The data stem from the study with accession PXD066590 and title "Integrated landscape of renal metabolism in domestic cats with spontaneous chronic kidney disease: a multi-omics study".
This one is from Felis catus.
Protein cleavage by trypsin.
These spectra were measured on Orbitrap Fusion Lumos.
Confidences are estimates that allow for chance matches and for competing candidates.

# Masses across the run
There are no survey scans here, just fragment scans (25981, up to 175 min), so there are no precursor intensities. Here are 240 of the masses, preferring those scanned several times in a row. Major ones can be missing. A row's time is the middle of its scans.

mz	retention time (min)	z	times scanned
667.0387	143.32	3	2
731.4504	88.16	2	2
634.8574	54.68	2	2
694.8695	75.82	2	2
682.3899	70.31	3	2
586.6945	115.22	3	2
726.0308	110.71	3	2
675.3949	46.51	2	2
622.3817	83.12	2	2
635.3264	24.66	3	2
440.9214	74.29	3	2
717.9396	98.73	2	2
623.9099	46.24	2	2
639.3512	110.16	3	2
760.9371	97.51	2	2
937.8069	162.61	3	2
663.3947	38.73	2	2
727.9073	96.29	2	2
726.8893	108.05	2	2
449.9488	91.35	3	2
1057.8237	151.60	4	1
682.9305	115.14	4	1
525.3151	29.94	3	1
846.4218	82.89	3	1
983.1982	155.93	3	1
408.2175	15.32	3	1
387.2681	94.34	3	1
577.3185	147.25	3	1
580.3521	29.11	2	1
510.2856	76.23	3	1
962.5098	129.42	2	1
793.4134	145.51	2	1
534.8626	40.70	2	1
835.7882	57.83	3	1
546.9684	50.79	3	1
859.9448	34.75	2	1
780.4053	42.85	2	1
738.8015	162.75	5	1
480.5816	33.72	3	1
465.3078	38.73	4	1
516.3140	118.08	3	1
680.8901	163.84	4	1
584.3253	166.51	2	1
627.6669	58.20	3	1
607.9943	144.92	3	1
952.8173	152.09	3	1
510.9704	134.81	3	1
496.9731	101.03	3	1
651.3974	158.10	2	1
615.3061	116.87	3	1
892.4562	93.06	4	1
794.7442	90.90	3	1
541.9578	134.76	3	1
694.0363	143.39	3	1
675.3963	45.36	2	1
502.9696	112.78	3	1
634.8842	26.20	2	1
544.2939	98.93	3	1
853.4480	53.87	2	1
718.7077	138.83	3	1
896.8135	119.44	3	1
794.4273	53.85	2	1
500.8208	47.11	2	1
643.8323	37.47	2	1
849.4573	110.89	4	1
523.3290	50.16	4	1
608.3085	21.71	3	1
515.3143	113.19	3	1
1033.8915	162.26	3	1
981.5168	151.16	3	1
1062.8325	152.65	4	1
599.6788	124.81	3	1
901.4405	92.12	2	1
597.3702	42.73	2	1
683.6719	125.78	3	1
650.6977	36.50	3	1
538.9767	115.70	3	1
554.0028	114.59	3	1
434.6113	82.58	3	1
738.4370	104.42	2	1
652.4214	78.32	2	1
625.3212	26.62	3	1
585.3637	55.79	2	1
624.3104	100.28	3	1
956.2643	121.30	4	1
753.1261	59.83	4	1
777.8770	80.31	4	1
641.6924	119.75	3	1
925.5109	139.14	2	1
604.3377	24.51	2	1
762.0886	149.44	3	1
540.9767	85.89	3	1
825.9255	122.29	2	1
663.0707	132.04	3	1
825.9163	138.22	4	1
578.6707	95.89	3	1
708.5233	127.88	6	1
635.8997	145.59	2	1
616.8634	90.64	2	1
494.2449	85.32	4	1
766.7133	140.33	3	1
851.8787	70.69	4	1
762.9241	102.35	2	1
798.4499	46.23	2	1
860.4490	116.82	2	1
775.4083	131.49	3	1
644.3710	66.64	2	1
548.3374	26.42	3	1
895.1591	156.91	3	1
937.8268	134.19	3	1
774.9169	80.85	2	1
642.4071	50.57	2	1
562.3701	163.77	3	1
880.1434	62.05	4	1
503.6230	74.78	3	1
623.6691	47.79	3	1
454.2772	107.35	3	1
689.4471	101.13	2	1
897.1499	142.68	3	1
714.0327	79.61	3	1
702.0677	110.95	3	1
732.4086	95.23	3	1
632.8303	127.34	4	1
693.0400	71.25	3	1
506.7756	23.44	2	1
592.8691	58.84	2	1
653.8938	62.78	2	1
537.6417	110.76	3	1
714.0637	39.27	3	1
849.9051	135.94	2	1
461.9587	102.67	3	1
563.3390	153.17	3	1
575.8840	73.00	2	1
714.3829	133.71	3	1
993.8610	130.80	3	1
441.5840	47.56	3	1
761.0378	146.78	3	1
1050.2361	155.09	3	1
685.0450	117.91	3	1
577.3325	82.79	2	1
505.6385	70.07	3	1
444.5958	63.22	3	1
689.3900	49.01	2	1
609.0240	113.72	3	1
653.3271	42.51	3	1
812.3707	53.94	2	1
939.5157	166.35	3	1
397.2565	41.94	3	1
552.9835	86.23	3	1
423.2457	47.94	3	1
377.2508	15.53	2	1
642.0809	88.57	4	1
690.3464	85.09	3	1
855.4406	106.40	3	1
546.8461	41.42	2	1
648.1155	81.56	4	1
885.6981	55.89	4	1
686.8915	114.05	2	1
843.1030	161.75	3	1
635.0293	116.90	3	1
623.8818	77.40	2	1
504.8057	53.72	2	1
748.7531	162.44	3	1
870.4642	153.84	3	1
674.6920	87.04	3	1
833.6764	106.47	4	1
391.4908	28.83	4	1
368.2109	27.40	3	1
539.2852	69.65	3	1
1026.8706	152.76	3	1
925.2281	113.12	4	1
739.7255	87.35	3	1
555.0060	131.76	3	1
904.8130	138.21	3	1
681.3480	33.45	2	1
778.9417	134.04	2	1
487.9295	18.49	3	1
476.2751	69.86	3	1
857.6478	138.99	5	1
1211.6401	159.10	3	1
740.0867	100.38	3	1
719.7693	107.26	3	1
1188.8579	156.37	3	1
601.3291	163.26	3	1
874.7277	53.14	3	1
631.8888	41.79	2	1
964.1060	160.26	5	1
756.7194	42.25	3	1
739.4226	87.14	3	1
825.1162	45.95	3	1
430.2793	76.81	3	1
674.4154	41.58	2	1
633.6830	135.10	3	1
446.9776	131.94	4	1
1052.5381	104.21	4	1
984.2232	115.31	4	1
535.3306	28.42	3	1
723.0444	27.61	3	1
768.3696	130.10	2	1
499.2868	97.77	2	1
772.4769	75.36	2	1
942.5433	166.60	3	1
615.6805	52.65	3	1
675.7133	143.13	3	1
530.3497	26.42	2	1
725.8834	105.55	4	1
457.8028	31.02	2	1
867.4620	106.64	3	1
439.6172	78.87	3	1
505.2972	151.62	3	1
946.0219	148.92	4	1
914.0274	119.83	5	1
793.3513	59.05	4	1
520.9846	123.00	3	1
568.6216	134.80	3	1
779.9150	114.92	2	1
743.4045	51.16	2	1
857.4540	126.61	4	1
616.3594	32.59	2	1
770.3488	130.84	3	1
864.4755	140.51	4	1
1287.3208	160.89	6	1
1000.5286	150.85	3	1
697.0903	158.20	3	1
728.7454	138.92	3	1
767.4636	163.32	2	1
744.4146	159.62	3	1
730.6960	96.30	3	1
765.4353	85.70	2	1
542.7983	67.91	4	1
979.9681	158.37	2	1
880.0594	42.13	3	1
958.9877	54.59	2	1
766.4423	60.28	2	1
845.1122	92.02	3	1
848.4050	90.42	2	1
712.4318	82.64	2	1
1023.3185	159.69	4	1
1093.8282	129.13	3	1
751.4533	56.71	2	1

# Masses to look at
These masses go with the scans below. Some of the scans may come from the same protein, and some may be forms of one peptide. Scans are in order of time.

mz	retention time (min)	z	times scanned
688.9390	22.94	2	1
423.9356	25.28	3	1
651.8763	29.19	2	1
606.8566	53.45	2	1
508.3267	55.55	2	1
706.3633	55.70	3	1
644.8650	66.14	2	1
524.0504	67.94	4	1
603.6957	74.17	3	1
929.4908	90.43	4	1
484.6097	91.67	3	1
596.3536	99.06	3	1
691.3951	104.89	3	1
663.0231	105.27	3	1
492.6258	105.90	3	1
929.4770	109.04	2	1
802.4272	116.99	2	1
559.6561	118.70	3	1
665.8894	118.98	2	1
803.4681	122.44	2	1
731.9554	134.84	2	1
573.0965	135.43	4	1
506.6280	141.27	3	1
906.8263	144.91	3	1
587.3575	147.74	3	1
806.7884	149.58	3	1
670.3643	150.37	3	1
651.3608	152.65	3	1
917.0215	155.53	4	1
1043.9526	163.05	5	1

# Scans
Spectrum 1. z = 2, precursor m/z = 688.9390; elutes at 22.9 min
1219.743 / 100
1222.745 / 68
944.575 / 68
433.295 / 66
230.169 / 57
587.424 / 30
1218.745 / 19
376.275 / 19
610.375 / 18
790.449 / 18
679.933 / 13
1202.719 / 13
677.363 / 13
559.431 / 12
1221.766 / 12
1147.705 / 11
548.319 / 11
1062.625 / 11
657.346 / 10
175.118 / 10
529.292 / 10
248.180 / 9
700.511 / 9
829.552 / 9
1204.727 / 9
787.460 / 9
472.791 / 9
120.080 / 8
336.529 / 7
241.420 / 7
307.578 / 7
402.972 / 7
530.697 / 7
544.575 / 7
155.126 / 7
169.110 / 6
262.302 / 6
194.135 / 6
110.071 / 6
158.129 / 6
Leading candidate: unknown

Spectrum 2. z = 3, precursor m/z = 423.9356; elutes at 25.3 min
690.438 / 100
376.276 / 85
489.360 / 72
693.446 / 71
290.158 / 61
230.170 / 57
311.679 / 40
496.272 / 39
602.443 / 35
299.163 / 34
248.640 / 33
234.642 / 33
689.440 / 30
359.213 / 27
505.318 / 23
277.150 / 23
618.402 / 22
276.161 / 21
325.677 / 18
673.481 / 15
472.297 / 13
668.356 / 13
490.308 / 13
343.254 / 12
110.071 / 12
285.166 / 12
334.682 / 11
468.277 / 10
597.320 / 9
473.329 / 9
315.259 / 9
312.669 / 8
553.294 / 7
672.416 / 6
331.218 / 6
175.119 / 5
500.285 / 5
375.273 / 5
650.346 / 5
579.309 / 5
Leading candidate: (+229.16)-EHTALLK(+229.16) 99%
Source protein: Large ribosomal subunit protein eL33 (LOC105260418, A0ABI8ALQ7)
Ion assignments: 376.276 is y(1) | 489.360 is y(2) | 602.443 is y(3) | 673.481 is y(4) | 359.213 is b(1) | 496.272 is b(2) | 248.640 is b(2)^2 | 597.320 is b(3) | 299.163 is b(3)^2 | 668.356 is b(4) | 334.682 is b(4)^2 | 579.309 is b(3)-18 | 290.158 is b(3)-18^2 | 650.346 is b(4)-18 | 325.677 is b(4)-18^2 | 331.218 is a(1) | 468.277 is a(2) | 110.071 is imm H | 230.170 is cleaved tag

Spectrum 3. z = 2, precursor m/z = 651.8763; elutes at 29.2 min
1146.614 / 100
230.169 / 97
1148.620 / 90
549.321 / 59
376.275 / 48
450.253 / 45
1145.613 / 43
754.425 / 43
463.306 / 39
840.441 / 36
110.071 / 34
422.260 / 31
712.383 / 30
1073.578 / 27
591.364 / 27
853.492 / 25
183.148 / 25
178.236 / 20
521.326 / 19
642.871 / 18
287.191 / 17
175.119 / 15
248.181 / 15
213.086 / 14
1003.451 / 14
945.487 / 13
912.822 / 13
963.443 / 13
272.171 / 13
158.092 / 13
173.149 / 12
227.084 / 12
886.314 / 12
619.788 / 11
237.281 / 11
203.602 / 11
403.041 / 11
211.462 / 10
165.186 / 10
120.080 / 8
Leading candidate: (+229.16)-GYVYQSK(+229.16) 99%
Source protein: Acyl-coenzyme A amino acid N-acyltransferase 2-like (MRPL50, A0ABI7WL16)
Ion assignments: 376.275 is y(1) | 463.306 is y(2) | 591.364 is y(3) | 754.425 is y(4) | 853.492 is y(5) | 287.191 is b(1) | 450.253 is b(2) | 549.321 is b(3) | 712.383 is b(4) | 840.441 is b(5) | 422.260 is a(2) | 521.326 is a(3) | 642.871 is parent-18^2 | 230.169 is cleaved tag

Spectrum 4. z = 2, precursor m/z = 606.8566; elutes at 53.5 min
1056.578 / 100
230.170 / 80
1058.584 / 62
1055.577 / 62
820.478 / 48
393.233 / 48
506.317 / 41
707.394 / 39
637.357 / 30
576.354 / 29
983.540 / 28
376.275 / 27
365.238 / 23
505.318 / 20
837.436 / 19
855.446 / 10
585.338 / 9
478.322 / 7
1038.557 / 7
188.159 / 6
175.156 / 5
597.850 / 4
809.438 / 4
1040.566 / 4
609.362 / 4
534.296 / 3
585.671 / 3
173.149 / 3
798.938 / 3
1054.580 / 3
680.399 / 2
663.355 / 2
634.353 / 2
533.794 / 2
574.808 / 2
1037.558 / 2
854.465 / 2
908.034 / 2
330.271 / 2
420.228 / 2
Leading candidate: unknown

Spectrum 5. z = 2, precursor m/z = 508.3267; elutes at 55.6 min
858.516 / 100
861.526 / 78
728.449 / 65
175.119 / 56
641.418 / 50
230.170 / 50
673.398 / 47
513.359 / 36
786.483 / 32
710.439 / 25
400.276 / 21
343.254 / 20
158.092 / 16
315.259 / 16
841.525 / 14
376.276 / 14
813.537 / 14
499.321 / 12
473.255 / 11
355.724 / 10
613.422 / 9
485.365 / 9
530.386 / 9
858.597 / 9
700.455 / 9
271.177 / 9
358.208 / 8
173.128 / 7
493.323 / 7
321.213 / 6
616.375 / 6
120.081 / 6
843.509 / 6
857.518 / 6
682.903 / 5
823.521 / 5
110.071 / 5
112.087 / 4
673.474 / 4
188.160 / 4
Leading candidate: (+229.16)-LGLQSLR 99%
Source protein: ADP-ribosylation factor (A0ABI7ZT40)
Ion assignments: 175.119 is y(1) | 616.375 is y(5) | 673.398 is y(6) | 343.254 is b(1) | 400.276 is b(2) | 513.359 is b(3) | 641.418 is b(4) | 728.449 is b(5) | 158.092 is y(1)-17 | 271.177 is y(2)-17 | 358.208 is y(3)-17 | 710.439 is b(5)-18 | 823.521 is b(6)-18 | 315.259 is a(1) | 485.365 is a(3) | 613.422 is a(4) | 700.455 is a(5) | 499.321 is parent-18^2 | 112.087 is imm R-17 | 230.170 is cleaved tag

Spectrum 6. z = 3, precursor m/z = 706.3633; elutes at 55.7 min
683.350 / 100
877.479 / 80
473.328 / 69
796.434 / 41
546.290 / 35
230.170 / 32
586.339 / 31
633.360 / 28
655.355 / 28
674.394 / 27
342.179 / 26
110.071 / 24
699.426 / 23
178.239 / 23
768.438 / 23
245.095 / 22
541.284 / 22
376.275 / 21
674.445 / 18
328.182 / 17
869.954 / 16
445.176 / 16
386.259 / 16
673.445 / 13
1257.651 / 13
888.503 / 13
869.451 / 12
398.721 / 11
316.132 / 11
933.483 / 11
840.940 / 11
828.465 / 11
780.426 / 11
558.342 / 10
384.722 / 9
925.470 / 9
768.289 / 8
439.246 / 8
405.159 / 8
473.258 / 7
Leading candidate: (+229.16)-GVC(+57.02)HIPM(+15.99)AEPFC(+57.02)PK(+229.16) 99%
Source protein: S-methyl-5'-thioadenosine phosphorylase (MTAP, A0ABI7Y5Y3)
Ion assignments: 376.275 is y(1) | 473.328 is y(2) | 633.360 is y(3) | 780.426 is y(4) | 877.479 is y(5) | 439.246 is y(5)^2 | 386.259 is b(2) | 546.290 is b(3) | 683.350 is b(4) | 342.179 is b(4)^2 | 796.434 is b(5) | 398.721 is b(5)^2 | 1257.651 is y(9)-64 | 655.355 is a(4) | 768.438 is a(5) | 245.095 is int. PM(+15.99) | 316.132 is int. PM(+15.99)A | 405.159 is int. PFC(+57.02) | 445.176 is int. PM(+15.99)AE | 110.071 is imm H | 230.170 is cleaved tag

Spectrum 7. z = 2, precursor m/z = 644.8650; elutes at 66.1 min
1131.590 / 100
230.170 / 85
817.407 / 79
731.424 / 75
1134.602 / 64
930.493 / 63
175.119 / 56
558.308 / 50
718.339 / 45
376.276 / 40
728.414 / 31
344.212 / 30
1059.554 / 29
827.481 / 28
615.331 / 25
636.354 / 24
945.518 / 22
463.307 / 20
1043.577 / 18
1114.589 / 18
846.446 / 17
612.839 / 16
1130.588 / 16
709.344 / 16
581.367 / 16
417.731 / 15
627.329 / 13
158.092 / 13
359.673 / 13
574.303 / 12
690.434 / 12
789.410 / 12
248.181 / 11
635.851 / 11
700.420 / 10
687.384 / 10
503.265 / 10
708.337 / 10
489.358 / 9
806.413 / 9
Leading candidate: (+229.16)-NVDC(+57.02)VLLAR 99%
Source protein: S-methyl-5'-thioadenosine phosphorylase (MTAP, A0ABI7Y5Y3)
Ion assignments: 175.119 is y(1) | 731.424 is y(6) | 846.446 is y(7) | 945.518 is y(8) | 344.212 is b(1) | 558.308 is b(3) | 718.339 is b(4) | 817.407 is b(5) | 930.493 is b(6) | 1043.577 is b(7) | 158.092 is y(1)-17 | 789.410 is a(5) | 636.354 is parent-17^2 | 230.170 is cleaved tag

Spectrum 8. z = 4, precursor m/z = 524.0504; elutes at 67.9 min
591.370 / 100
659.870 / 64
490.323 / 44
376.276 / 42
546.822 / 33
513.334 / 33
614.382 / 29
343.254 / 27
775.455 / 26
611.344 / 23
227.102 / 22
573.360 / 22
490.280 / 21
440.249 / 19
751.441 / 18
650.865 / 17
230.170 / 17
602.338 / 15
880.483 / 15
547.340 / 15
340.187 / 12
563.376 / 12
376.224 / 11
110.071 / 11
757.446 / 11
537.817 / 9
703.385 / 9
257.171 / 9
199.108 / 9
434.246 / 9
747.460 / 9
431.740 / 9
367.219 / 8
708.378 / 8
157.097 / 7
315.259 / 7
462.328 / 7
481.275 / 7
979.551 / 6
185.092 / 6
Leading candidate: (+229.16)-LFTPSPEIVEHTHK(+229.16) 99%
Source protein: polyribonucleotide nucleotidyltransferase (PNPT1, A0ABI7VQZ0)
Ion assignments: 376.276 is y(1) | 513.334 is y(2) | 257.171 is y(2)^2 | 614.382 is y(3) | 751.441 is y(4) | 376.224 is y(4)^2 | 880.483 is y(5) | 979.551 is y(6) | 490.280 is y(6)^2 | 546.822 is y(7)^2 | 611.344 is y(8)^2 | 659.870 is y(9)^2 | 440.249 is y(9)^3 | 703.385 is y(10)^2 | 343.254 is b(1) | 490.323 is b(2) | 591.370 is b(3) | 775.455 is b(5) | 367.219 is y(4)-18^2 | 431.740 is y(5)-18^2 | 481.275 is y(6)-18^2 | 537.817 is y(7)-18^2 | 602.338 is y(8)-18^2 | 650.865 is y(9)-18^2 | 573.360 is b(3)-18 | 757.446 is b(5)-18 | 315.259 is a(1) | 462.328 is a(2) | 563.376 is a(3) | 747.460 is a(5) | 157.097 is int. PS-28 | 185.092 is int. PS | 199.108 is int. TP | 227.102 is int. PE | 340.187 is int. PEI | 110.071 is imm H | 230.170 is cleaved tag

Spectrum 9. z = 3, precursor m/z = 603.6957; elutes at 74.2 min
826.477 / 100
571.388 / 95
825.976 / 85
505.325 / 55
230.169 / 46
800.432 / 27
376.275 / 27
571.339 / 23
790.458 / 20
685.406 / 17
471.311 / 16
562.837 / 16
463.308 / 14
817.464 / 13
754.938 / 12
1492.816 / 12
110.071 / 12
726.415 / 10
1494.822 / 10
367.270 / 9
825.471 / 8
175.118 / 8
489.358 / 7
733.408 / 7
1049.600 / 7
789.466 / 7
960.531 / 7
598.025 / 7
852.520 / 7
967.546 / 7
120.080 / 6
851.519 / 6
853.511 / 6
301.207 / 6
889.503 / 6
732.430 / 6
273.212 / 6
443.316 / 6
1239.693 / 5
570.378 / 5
Leading candidate: (+229.16)-AGLVDDFEK(+229.16)K(+229.16) 99%
Source protein: ATP synthase peripheral stalk subunit d, mitochondrial (ATP5PD, A0ABI8AL43)
Ion assignments: 376.275 is y(1) | 367.270 is y(2)^2 | 505.325 is y(4)^2 | 562.837 is y(5)^2 | 1239.693 is y(6) | 754.938 is y(9)^2 | 301.207 is b(1) | 471.311 is b(3) | 570.378 is b(4) | 685.406 is b(5) | 800.432 is b(6) | 273.212 is a(1) | 443.316 is a(3) | 120.080 is imm F | 230.169 is cleaved tag

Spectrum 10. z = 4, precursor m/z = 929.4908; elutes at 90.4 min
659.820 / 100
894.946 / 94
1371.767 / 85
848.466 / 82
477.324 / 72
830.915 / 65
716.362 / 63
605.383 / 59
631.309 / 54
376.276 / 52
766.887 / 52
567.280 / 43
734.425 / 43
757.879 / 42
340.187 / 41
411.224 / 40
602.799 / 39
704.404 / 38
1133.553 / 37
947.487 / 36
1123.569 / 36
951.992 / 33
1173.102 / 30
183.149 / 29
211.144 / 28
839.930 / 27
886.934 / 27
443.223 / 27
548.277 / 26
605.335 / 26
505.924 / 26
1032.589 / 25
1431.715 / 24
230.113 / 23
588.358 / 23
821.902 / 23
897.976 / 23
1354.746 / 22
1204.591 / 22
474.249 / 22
Leading candidate: (+229.16)-HTHVQDGEAGGITQQIGATNVPLEAINEQTK(+229.16) 99%
Source protein: Eukaryotic translation initiation factor 5B (EIF5B, A0ABI7W3M4)
Ion assignments: 376.276 is y(1) | 477.324 is y(2) | 605.383 is y(3) | 734.425 is y(4) | 848.466 is y(5) | 1032.589 is y(7) | 1371.767 is y(10) | 605.335 is b(3) | 704.404 is b(4) | 947.487 is b(6) | 474.249 is b(6)^2 | 1133.553 is b(8) | 567.280 is b(8)^2 | 1204.591 is b(9) | 602.799 is b(9)^2 | 631.309 is b(10)^2 | 659.820 is b(11)^2 | 1431.715 is b(12) | 716.362 is b(12)^2 | 766.887 is b(13)^2 | 830.915 is b(14)^2 | 894.946 is b(15)^2 | 588.358 is y(3)-17 | 1354.746 is y(10)-17 | 757.879 is b(13)-18^2 | 821.902 is b(14)-18^2 | 183.149 is int. PL-28 | 211.144 is int. PL | 230.113 is int. TQ | 340.187 is int. PLE | 411.224 is int. PLEA

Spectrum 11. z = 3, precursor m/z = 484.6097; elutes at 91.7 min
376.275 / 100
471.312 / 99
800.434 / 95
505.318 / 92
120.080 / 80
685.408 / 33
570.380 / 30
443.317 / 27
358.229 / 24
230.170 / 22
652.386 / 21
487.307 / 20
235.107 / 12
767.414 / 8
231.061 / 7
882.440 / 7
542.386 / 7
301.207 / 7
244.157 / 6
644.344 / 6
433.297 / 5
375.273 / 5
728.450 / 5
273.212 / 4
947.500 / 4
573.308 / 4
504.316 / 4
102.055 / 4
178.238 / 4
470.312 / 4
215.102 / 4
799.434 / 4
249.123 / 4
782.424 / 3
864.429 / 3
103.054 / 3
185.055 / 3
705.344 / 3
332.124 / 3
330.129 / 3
Against scan 9, this peptide measures about 357.26 Da lighter. The peaks in common include scan 9's b(1), b(3), b(4), b(5), b(6) and y(1). Shifted by that mass: that scan's y(6) to 882.440 (y(5) here).
Leading candidate: (+229.16)-AGLVDDFEK(+229.16) 99%
Source protein: ATP synthase peripheral stalk subunit d, mitochondrial (ATP5PD, A0ABI8AL43)
Ion assignments: 376.275 is y(1) | 505.318 is y(2) | 652.386 is y(3) | 767.414 is y(4) | 882.440 is y(5) | 301.207 is b(1) | 358.229 is b(2) | 471.312 is b(3) | 570.380 is b(4) | 685.408 is b(5) | 800.434 is b(6) | 947.500 is b(7) | 487.307 is y(2)-18 | 244.157 is y(2)-18^2 | 864.429 is y(5)-18 | 782.424 is b(6)-18 | 273.212 is a(1) | 443.317 is a(3) | 542.386 is a(4) | 215.102 is int. VD | 231.061 is int. DD | 330.129 is int. VDD | 102.055 is imm E | 120.080 is imm F | 230.170 is cleaved tag

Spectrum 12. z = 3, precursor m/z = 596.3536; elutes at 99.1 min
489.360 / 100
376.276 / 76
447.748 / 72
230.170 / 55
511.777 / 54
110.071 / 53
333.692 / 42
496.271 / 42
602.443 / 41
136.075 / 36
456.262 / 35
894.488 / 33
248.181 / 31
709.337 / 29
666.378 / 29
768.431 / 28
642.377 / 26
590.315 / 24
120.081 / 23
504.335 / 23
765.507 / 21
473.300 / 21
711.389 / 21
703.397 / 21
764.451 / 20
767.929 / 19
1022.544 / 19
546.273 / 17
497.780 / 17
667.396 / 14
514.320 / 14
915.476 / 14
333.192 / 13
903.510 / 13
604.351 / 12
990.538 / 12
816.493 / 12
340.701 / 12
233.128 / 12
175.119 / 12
Leading candidate: (+229.16)-EHLGLDQYIIK(+229.16) 99%
Source protein: Calcium uptake protein 1, mitochondrial (MICU1, A0ABI7YG25)
Ion assignments: 376.276 is y(1) | 489.360 is y(2) | 602.443 is y(3) | 765.507 is y(4) | 496.271 is b(2) | 666.378 is b(4) | 333.692 is b(4)^2 | 894.488 is b(6) | 447.748 is b(6)^2 | 1022.544 is b(7) | 511.777 is b(7)^2 | 110.071 is imm H | 136.075 is imm Y | 230.170 is cleaved tag

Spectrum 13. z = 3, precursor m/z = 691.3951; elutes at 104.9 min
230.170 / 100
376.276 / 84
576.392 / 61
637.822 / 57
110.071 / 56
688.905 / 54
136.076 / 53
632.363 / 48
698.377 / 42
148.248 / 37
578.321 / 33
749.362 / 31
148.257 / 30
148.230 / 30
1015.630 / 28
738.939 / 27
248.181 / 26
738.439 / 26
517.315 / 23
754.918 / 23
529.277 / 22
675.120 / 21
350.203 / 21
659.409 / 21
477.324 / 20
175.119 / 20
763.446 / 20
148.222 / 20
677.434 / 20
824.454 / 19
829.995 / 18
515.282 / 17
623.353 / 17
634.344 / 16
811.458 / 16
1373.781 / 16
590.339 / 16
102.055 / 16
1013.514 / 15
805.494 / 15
Leading candidate: (+229.16)-TRPDTQEPLQILYIR 99%
Source protein: FAD synthase (FLAD1, A0ABI7YX31)
Ion assignments: 175.119 is y(1) | 677.434 is y(5) | 805.494 is y(6) | 1015.630 is y(8) | 1373.781 is y(11) | 350.203 is b(4)^2 | 529.277 is b(7)^2 | 634.344 is b(9)^2 | 698.377 is b(10)^2 | 754.918 is b(11)^2 | 811.458 is b(12)^2 | 102.055 is imm E | 136.076 is imm Y | 230.170 is cleaved tag

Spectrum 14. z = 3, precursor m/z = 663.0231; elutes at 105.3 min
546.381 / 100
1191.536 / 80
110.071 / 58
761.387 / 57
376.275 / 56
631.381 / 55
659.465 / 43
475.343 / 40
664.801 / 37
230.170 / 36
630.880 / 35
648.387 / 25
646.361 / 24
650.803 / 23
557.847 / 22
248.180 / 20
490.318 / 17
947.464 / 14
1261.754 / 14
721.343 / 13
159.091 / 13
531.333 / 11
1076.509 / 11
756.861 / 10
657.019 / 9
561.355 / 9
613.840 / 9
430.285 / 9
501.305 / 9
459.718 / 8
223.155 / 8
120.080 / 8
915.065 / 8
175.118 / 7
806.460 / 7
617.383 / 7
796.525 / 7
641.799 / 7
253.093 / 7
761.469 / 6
Leading candidate: no peptide assigned

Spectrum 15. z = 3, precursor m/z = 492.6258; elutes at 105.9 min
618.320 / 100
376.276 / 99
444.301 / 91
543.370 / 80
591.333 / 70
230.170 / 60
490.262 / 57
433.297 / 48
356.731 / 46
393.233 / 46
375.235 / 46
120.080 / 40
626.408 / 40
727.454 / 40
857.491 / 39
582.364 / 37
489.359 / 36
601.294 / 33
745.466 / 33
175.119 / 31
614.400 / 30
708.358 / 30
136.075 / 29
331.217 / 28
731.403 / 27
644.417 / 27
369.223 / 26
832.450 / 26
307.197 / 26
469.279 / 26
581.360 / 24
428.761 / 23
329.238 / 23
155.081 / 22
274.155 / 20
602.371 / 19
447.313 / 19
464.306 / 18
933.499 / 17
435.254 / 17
Leading candidate: (+229.16)-TIVTTLQDSIR 99%
Source protein: Thrombospondin 1 (THBS1, A0ABI7YQD1)
Ion assignments: 175.119 is y(1) | 375.235 is y(3) | 490.262 is y(4) | 618.320 is y(5) | 731.403 is y(6) | 832.450 is y(7) | 933.499 is y(8) | 331.217 is b(1) | 444.301 is b(2) | 543.370 is b(3) | 644.417 is b(4) | 745.466 is b(5) | 601.294 is y(5)-17 | 626.408 is b(4)-18 | 727.454 is b(5)-18 | 230.170 is cleaved tag

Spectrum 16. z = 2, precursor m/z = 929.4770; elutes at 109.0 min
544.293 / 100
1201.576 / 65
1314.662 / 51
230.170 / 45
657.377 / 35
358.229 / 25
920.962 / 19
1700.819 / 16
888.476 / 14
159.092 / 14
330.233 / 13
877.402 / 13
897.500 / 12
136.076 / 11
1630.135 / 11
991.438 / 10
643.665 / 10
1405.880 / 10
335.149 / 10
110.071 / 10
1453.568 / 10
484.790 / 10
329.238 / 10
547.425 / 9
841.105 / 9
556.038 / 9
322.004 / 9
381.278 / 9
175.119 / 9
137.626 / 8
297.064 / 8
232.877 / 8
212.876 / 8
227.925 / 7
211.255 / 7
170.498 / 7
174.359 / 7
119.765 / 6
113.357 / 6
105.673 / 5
Leading candidate: (+229.16)-QADIPINGWAVEC(+57.02)R 99%
Source protein: Propionyl-CoA carboxylase alpha chain, mitochondrial (PCCA, A0ABI7WMA6)
Ion assignments: 175.119 is y(1) | 335.149 is y(2) | 877.402 is y(7) | 991.438 is y(8) | 1201.576 is y(10) | 1314.662 is y(11) | 358.229 is b(1) | 544.293 is b(3) | 657.377 is b(4) | 330.233 is a(1) | 920.962 is parent-17^2 | 159.092 is imm W | 230.170 is cleaved tag

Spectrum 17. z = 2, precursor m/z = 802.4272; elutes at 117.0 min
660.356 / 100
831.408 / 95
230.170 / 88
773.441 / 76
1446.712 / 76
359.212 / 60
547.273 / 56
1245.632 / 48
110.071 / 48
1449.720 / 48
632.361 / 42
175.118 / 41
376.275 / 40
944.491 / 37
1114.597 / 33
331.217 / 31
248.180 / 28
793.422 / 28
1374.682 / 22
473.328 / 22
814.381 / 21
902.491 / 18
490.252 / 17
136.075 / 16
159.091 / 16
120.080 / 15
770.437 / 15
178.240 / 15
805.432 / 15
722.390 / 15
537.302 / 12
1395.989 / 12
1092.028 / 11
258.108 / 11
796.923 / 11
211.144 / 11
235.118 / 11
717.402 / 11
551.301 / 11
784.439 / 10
Leading candidate: (+229.16)-EMGIIPSWGGATR 99%
Source protein: Ethylmalonyl-CoA decarboxylase (ECHDC1, A0ABI7XGP5)
Ion assignments: 175.118 is y(1) | 831.408 is y(8) | 944.491 is y(9) | 1114.597 is y(11) | 1245.632 is y(12) | 359.212 is b(1) | 490.252 is b(2) | 547.273 is b(3) | 660.356 is b(4) | 773.441 is b(5) | 814.381 is y(8)-17 | 331.217 is a(1) | 632.361 is a(4) | 793.422 is parent-18^2 | 211.144 is int. IP | 159.091 is imm W | 230.170 is cleaved tag

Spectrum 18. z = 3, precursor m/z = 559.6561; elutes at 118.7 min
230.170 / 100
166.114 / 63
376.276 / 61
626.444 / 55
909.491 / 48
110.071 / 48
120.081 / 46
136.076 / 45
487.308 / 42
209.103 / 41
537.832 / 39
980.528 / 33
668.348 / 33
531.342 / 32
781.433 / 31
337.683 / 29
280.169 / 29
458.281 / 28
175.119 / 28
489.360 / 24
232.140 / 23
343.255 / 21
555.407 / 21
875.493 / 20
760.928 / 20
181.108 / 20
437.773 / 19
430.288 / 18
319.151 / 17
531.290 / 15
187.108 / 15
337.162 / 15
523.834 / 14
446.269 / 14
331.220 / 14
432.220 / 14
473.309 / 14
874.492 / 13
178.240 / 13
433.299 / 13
Leading candidate: (+229.16)-LIVAYVDDLDRR 99%
Source protein: Transcription elongation regulator 1 (TCERG1, A0ABI7YSV4)
Ion assignments: 175.119 is y(1) | 331.220 is y(2) | 166.114 is y(2)^2 | 280.169 is y(4)^2 | 337.683 is y(5)^2 | 343.255 is b(1) | 555.407 is b(3) | 626.444 is b(4) | 136.076 is imm Y | 230.170 is cleaved tag

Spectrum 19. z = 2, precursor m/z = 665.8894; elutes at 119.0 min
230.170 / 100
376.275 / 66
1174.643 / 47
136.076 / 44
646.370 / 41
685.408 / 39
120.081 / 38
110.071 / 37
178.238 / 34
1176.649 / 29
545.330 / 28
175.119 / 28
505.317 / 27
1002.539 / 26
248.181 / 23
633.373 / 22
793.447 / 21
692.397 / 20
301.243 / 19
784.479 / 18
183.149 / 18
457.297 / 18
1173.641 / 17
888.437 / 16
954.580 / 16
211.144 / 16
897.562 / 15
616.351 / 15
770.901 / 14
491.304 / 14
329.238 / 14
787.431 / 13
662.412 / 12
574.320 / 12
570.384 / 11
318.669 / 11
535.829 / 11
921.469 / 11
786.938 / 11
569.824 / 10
Leading candidate: (+229.16)-VQIDVLGAMR 99%
Source protein: Acyl-coenzyme A amino acid N-acyltransferase 2-like (MRPL50, A0ABI7WL16)
Ion assignments: 175.119 is y(1) | 646.370 is y(6) | 1002.539 is y(9) | 329.238 is b(1) | 457.297 is b(2) | 570.384 is b(3) | 685.408 is b(4) | 784.479 is b(5) | 897.562 is b(6) | 954.580 is b(7) | 301.243 is a(1) | 230.170 is cleaved tag

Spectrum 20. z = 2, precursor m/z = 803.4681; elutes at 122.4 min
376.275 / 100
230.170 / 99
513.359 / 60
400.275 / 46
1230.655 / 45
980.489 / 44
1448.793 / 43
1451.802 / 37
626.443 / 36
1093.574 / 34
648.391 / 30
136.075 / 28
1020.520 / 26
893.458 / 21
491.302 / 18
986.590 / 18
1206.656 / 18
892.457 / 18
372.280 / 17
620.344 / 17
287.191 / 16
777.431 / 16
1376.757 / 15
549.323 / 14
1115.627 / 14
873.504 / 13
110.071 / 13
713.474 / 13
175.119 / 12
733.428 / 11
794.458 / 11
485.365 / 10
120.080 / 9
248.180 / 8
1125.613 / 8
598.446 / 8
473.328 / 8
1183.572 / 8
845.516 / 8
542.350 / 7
Leading candidate: (+229.16)-GLLLSC(+57.02)IEDK(+229.16) 99%
Source protein: 3-methyl-2-oxobutanoate dehydrogenase (2-methylpropanoyl-transferring) (BCKDHB, A0ABI7XGS7)
Ion assignments: 376.275 is y(1) | 491.302 is y(2) | 620.344 is y(3) | 733.428 is y(4) | 893.458 is y(5) | 980.489 is y(6) | 1093.574 is y(7) | 1206.656 is y(8) | 287.191 is b(1) | 400.275 is b(2) | 513.359 is b(3) | 626.443 is b(4) | 713.474 is b(5) | 873.504 is b(6) | 986.590 is b(7) | 1115.627 is b(8) | 1230.655 is b(9) | 372.280 is a(2) | 485.365 is a(3) | 598.446 is a(4) | 845.516 is a(6) | 794.458 is parent-18^2 | 230.170 is cleaved tag

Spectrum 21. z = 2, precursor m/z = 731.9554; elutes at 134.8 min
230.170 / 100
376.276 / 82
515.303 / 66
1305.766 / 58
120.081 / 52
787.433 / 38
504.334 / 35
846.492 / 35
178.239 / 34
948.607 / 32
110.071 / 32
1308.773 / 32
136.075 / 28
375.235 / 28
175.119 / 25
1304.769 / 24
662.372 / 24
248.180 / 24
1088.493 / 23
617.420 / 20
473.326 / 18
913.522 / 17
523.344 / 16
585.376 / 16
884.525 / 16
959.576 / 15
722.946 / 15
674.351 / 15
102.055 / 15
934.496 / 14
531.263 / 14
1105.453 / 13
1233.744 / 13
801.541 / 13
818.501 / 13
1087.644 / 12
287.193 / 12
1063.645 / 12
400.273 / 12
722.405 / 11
Leading candidate: (+229.16)-GLDFALLQK(+229.16) 99%
Source protein: IK cytokine (IK, A0ABI8AAY7)
Ion assignments: 376.276 is y(1) | 504.334 is y(2) | 617.420 is y(3) | 801.541 is y(5) | 948.607 is y(6) | 1063.645 is y(7) | 287.193 is b(1) | 400.273 is b(2) | 515.303 is b(3) | 662.372 is b(4) | 846.492 is b(6) | 959.576 is b(7) | 1087.644 is b(8) | 818.501 is a(6) | 722.946 is parent-18^2 | 120.081 is imm F | 230.170 is cleaved tag

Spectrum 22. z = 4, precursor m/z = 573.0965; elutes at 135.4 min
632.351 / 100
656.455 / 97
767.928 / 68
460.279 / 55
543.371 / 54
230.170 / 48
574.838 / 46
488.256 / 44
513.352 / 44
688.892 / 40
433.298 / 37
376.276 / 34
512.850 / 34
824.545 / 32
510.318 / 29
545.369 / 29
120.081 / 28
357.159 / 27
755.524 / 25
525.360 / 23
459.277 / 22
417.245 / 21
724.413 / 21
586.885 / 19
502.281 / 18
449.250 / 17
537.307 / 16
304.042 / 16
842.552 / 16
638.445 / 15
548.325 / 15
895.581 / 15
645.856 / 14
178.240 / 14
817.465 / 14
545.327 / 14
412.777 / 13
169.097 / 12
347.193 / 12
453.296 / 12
Leading candidate: (+229.16)-LISLVSALDENK(+229.16)DGK(+229.16) 99%
Source protein: Mitochondrial proton/calcium exchanger protein (LETM1, A0ABI7YK53)
Ion assignments: 376.276 is y(1) | 433.298 is y(2) | 548.325 is y(3) | 453.296 is y(4)^2 | 510.318 is y(5)^2 | 574.838 is y(6)^2 | 632.351 is y(7)^2 | 688.892 is y(8)^2 | 724.413 is y(9)^2 | 767.928 is y(10)^2 | 817.465 is y(11)^2 | 543.371 is b(3) | 656.455 is b(4) | 755.524 is b(5) | 842.552 is b(6) | 525.360 is b(3)-18 | 638.445 is b(4)-18 | 824.545 is b(6)-18 | 895.581 is b(7)-18 | 230.170 is cleaved tag

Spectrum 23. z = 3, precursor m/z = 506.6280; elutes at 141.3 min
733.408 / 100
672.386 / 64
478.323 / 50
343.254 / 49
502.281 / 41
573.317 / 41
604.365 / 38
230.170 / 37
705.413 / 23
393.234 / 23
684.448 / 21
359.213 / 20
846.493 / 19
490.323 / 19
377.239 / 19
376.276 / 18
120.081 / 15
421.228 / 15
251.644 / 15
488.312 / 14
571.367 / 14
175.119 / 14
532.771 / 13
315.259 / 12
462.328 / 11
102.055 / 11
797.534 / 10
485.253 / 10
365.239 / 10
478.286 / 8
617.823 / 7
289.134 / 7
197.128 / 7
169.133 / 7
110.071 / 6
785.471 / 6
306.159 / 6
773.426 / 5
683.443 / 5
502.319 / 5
Leading candidate: (+229.16)-FLNEIVAPVMR 99%
Source protein: Prenylcysteine oxidase 1 (PCYOX1, A0ABI7X930)
Ion assignments: 175.119 is y(1) | 306.159 is y(2) | 502.281 is y(4) | 251.644 is y(4)^2 | 573.317 is y(5) | 672.386 is y(6) | 785.471 is y(7) | 377.239 is b(1) | 490.323 is b(2) | 604.365 is b(3) | 733.408 is b(4) | 846.493 is b(5) | 289.134 is y(2)-17 | 485.253 is y(4)-17 | 462.328 is a(2) | 705.413 is a(4) | 169.133 is int. PV-28 | 197.128 is int. PV | 102.055 is imm E | 120.081 is imm F | 230.170 is cleaved tag

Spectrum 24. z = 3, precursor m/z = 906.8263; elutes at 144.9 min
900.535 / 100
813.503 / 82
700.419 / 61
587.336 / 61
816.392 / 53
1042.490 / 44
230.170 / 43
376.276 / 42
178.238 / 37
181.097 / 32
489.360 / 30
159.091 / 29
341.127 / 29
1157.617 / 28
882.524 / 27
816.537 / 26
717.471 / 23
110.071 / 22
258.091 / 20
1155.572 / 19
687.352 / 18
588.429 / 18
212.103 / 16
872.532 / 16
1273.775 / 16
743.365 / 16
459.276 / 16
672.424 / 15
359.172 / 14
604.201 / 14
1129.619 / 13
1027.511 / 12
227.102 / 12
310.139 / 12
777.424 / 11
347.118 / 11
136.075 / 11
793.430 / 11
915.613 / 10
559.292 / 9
Leading candidate: unassigned

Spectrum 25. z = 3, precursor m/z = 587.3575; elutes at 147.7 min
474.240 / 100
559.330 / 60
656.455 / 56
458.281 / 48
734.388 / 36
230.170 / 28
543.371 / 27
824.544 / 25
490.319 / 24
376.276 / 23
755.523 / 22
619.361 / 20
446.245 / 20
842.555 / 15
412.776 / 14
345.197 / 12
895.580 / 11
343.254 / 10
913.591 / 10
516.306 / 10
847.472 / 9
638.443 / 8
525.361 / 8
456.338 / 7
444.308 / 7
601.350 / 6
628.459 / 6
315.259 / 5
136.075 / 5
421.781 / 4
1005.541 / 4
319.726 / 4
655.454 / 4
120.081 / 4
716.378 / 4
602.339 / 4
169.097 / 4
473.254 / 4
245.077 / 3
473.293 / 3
Relative to scan 22, this peptide measures about 529.31 Da lighter. Recurring here: scan 22's b(3), b(4), b(5), b(6) and y(1).
Leading candidate: (+229.16)-LISLVSALDENK(+229.16) 99%
Source protein: Mitochondrial proton/calcium exchanger protein (LETM1, A0ABI7YK53)
Ion assignments: 376.276 is y(1) | 490.319 is y(2) | 619.361 is y(3) | 734.388 is y(4) | 847.472 is y(5) | 1005.541 is y(7) | 343.254 is b(1) | 456.338 is b(2) | 543.371 is b(3) | 656.455 is b(4) | 755.523 is b(5) | 842.555 is b(6) | 913.591 is b(7) | 473.293 is y(2)-17 | 601.350 is y(3)-18 | 602.339 is y(3)-17 | 716.378 is y(4)-18 | 525.361 is b(3)-18 | 638.443 is b(4)-18 | 824.544 is b(6)-18 | 895.580 is b(7)-18 | 315.259 is a(1) | 628.459 is a(4) | 245.077 is int. DE | 230.170 is cleaved tag

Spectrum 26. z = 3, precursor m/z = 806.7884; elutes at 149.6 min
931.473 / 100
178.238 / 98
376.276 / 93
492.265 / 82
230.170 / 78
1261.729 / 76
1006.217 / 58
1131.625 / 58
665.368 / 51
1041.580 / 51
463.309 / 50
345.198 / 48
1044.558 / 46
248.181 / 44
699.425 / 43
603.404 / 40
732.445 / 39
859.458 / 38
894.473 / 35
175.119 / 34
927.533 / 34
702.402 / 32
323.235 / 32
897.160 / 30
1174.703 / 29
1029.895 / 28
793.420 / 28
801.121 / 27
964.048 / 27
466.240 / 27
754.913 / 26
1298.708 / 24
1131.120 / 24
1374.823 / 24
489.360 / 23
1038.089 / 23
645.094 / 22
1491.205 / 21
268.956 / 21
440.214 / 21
Leading candidate: no peptide assigned

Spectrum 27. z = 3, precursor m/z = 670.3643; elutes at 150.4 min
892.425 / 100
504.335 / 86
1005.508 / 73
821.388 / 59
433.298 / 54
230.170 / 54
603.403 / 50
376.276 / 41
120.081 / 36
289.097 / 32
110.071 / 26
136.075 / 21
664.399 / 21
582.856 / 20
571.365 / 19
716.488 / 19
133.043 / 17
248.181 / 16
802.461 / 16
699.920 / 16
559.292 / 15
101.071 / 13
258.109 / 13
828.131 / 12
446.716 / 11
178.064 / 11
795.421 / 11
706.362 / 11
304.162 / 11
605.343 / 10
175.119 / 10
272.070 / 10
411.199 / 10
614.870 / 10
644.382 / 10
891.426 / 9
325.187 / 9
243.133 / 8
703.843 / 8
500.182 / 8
Leading candidate: (+229.16)-EEAFDAIC(+57.02)QLVAGK(+229.16) 99%
Source protein: Tubulin polymerization-promoting protein family member 3 (TPPP3, A0ABI7W862)
Ion assignments: 376.276 is y(1) | 433.298 is y(2) | 504.335 is y(3) | 603.403 is y(4) | 716.488 is y(5) | 559.292 is b(3) | 706.362 is b(4) | 821.388 is b(5) | 892.425 is b(6) | 1005.508 is b(7) | 289.097 is int. C(+57.02)Q | 101.071 is imm Q | 120.081 is imm F | 133.043 is imm C(cam) | 230.170 is cleaved tag

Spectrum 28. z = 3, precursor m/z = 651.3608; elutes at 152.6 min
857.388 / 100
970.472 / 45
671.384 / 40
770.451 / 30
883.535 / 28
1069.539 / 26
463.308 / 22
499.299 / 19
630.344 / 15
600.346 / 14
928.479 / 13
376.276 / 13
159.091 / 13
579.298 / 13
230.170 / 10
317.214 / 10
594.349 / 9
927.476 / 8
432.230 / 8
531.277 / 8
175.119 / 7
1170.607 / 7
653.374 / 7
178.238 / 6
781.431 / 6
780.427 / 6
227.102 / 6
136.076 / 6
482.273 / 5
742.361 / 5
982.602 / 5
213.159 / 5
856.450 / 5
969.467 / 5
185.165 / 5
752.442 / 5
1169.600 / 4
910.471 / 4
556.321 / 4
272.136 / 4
Leading candidate: (+229.16)-SDFYDIVLVATPLNR 99%
Source protein: Prenylcysteine oxidase 1 (PCYOX1, A0ABI7X930)
Ion assignments: 175.119 is y(1) | 499.299 is y(4) | 600.346 is y(5) | 671.384 is y(6) | 770.451 is y(7) | 883.535 is y(8) | 982.602 is y(9) | 432.230 is b(2) | 579.298 is b(3) | 742.361 is b(4) | 857.388 is b(5) | 970.472 is b(6) | 1069.539 is b(7) | 272.136 is y(2)-17 | 482.273 is y(4)-17 | 653.374 is y(6)-18 | 752.442 is y(7)-18 | 185.165 is int. IV-28 | 213.159 is int. IV | 136.076 is imm Y | 230.170 is cleaved tag
Probably mixed in: (+229.16)-WDVPEAIEWMSK(+229.16), 3+, precursor 650.35. Ions: 376.276 is y(1) | 463.308 is y(2) | 531.277 is b(2) | 594.349 is y(3) | 630.344 is b(3) | 780.427 is y(4) | 927.476 is b(6) | 1169.600 is b(8)

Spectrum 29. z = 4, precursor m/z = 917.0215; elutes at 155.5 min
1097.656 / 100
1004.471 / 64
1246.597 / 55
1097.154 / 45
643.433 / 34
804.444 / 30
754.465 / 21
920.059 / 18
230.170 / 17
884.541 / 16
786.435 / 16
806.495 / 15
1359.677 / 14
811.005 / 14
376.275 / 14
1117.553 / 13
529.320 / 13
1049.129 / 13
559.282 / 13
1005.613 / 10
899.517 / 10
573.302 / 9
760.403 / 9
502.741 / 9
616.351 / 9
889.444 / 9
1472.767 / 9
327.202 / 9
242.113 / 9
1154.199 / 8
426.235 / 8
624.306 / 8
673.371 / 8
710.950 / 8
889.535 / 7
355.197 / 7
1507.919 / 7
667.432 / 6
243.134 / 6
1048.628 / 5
Leading candidate: (+229.16)-GIESGSEDLEILPSGLAFISSGLK(+229.16)YPGIK(+229.16) 99%
Source protein: Paraoxonase (PON1, A0ABI7WBS0)
Ion assignments: 376.275 is y(1) | 643.433 is y(4) | 806.495 is y(5) | 667.432 is y(8)^2 | 710.950 is y(9)^2 | 1507.919 is y(10) | 754.465 is y(10)^2 | 811.005 is y(11)^2 | 884.541 is y(12)^2 | 920.059 is y(13)^2 | 1048.628 is y(16)^2 | 1097.154 is y(17)^2 | 529.320 is b(3) | 616.351 is b(4) | 673.371 is b(5) | 760.403 is b(6) | 889.444 is b(7) | 1004.471 is b(8) | 1117.553 is b(9) | 1246.597 is b(10) | 1359.677 is b(11) | 1472.767 is b(12) | 242.113 is int. PSG | 243.134 is int. IE | 355.197 is int. LPSG | 426.235 is int. PSGLA | 573.302 is int. PSGLAF | 230.170 is cleaved tag | 1097.656 is y(17)^2 iso1

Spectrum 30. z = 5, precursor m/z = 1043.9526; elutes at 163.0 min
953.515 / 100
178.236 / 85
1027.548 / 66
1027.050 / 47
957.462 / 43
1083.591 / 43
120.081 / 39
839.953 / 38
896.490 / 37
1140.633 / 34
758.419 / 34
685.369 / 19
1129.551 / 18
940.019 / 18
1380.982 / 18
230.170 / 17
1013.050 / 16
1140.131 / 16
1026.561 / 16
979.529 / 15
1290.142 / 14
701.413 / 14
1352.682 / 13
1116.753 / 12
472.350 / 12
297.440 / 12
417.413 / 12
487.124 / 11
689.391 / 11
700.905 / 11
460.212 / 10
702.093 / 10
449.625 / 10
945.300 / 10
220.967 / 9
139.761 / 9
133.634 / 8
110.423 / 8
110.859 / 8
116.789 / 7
Leading candidate: (+229.16)-ILEDVK(+229.16)EDDYLNFILFSGDVTTWK(+229.16)DTLVQATPENIEEAR via the M+1 peak 90%
Source protein: Inter-alpha-trypsin inhibitor heavy chain H3 (ITIH3, A0ABI8ADJ3)
Ion assignments: 957.462 is y(8) | 1129.551 is y(10) | 700.905 is b(8)^2 | 758.419 is b(9)^2 | 839.953 is b(10)^2 | 896.490 is b(11)^2 | 953.515 is b(12)^2 | 1027.050 is b(13)^2 | 1083.591 is b(14)^2 | 1140.131 is b(15)^2 | 1013.050 is y(16)-18^2 | 120.081 is imm F | 230.170 is cleaved tag | 701.413 is b(8)^2 iso1 | 1027.548 is b(13)^2 iso1 | 1140.633 is b(15)^2 iso1

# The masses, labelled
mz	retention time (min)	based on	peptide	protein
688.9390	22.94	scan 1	unknown	-
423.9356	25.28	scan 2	(+229.16)-EHTALLK(+229.16)	Large ribosomal subunit protein eL33 (A0ABI8ALQ7)
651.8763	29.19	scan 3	(+229.16)-GYVYQSK(+229.16)	MRPL50
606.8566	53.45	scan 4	unknown	-
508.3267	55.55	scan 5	(+229.16)-LGLQSLR	ADP-ribosylation factor (A0ABI7ZT40)
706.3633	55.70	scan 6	(+229.16)-GVC(+57.02)HIPM(+15.99)AEPFC(+57.02)PK(+229.16)	MTAP
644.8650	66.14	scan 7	(+229.16)-NVDC(+57.02)VLLAR	MTAP
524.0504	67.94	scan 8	(+229.16)-LFTPSPEIVEHTHK(+229.16)	PNPT1
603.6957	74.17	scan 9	(+229.16)-AGLVDDFEK(+229.16)K(+229.16)	ATP5PD
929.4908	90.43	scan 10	(+229.16)-HTHVQDGEAGGITQQIGATNVPLEAINEQTK(+229.16)	EIF5B
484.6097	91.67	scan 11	(+229.16)-AGLVDDFEK(+229.16)	ATP5PD
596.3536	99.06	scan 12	(+229.16)-EHLGLDQYIIK(+229.16)	MICU1
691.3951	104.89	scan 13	(+229.16)-TRPDTQEPLQILYIR	FLAD1
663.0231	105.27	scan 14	unknown	-
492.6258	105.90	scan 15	(+229.16)-TIVTTLQDSIR	THBS1
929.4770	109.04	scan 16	(+229.16)-QADIPINGWAVEC(+57.02)R	PCCA
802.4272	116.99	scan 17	(+229.16)-EMGIIPSWGGATR	ECHDC1
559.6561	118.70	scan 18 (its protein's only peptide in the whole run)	(+229.16)-LIVAYVDDLDRR	TCERG1 (rests on one peptide)
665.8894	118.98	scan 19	(+229.16)-VQIDVLGAMR	MRPL50
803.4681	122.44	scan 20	(+229.16)-GLLLSC(+57.02)IEDK(+229.16)	BCKDHB
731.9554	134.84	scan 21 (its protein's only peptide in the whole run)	(+229.16)-GLDFALLQK(+229.16)	IK cytokine (A0ABI8AAY7) (rests on one peptide)
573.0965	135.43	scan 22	(+229.16)-LISLVSALDENK(+229.16)DGK(+229.16)	LETM1
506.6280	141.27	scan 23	(+229.16)-FLNEIVAPVMR	PCYOX1
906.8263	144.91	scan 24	unknown	-
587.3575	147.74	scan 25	(+229.16)-LISLVSALDENK(+229.16)	LETM1
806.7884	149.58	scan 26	unknown	-
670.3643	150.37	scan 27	(+229.16)-EEAFDAIC(+57.02)QLVAGK(+229.16)	TPPP3
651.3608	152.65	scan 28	(+229.16)-SDFYDIVLVATPLNR	PCYOX1
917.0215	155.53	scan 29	(+229.16)-GIESGSEDLEILPSGLAFISSGLK(+229.16)YPGIK(+229.16)	PON1
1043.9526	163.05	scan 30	(+229.16)-ILEDVK(+229.16)EDDYLNFILFSGDVTTWK(+229.16)DTLVQATPENIEEAR via the M+1 peak	ITIH3

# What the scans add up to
- Scans 3 and 19: 2 peptides of Acyl-coenzyme A amino acid N-acyltransferase 2-like (MRPL50, A0ABI7WL16). These scans cover residues 62-68 and 305-314 of its 440 residues.
- Scans 6 and 7: 2 peptides of S-methyl-5'-thioadenosine phosphorylase (MTAP, A0ABI7Y5Y3). These scans cover residues 52-60 and 134-147 of its 283 residues.
- Scans 9 and 11: 2 peptides of ATP synthase peripheral stalk subunit d, mitochondrial (ATP5PD, A0ABI8AL43). These scans cover residues 94-103 of its 191 residues.
- Scans 22 and 25: 2 peptides of Mitochondrial proton/calcium exchanger protein (LETM1, A0ABI7YK53). These scans cover residues 668-682 of its 805 residues.
- Scans 23 and 28: 2 peptides of Prenylcysteine oxidase 1 (PCYOX1, A0ABI7X930). These scans cover residues 261-271 and 354-368 of its 554 residues.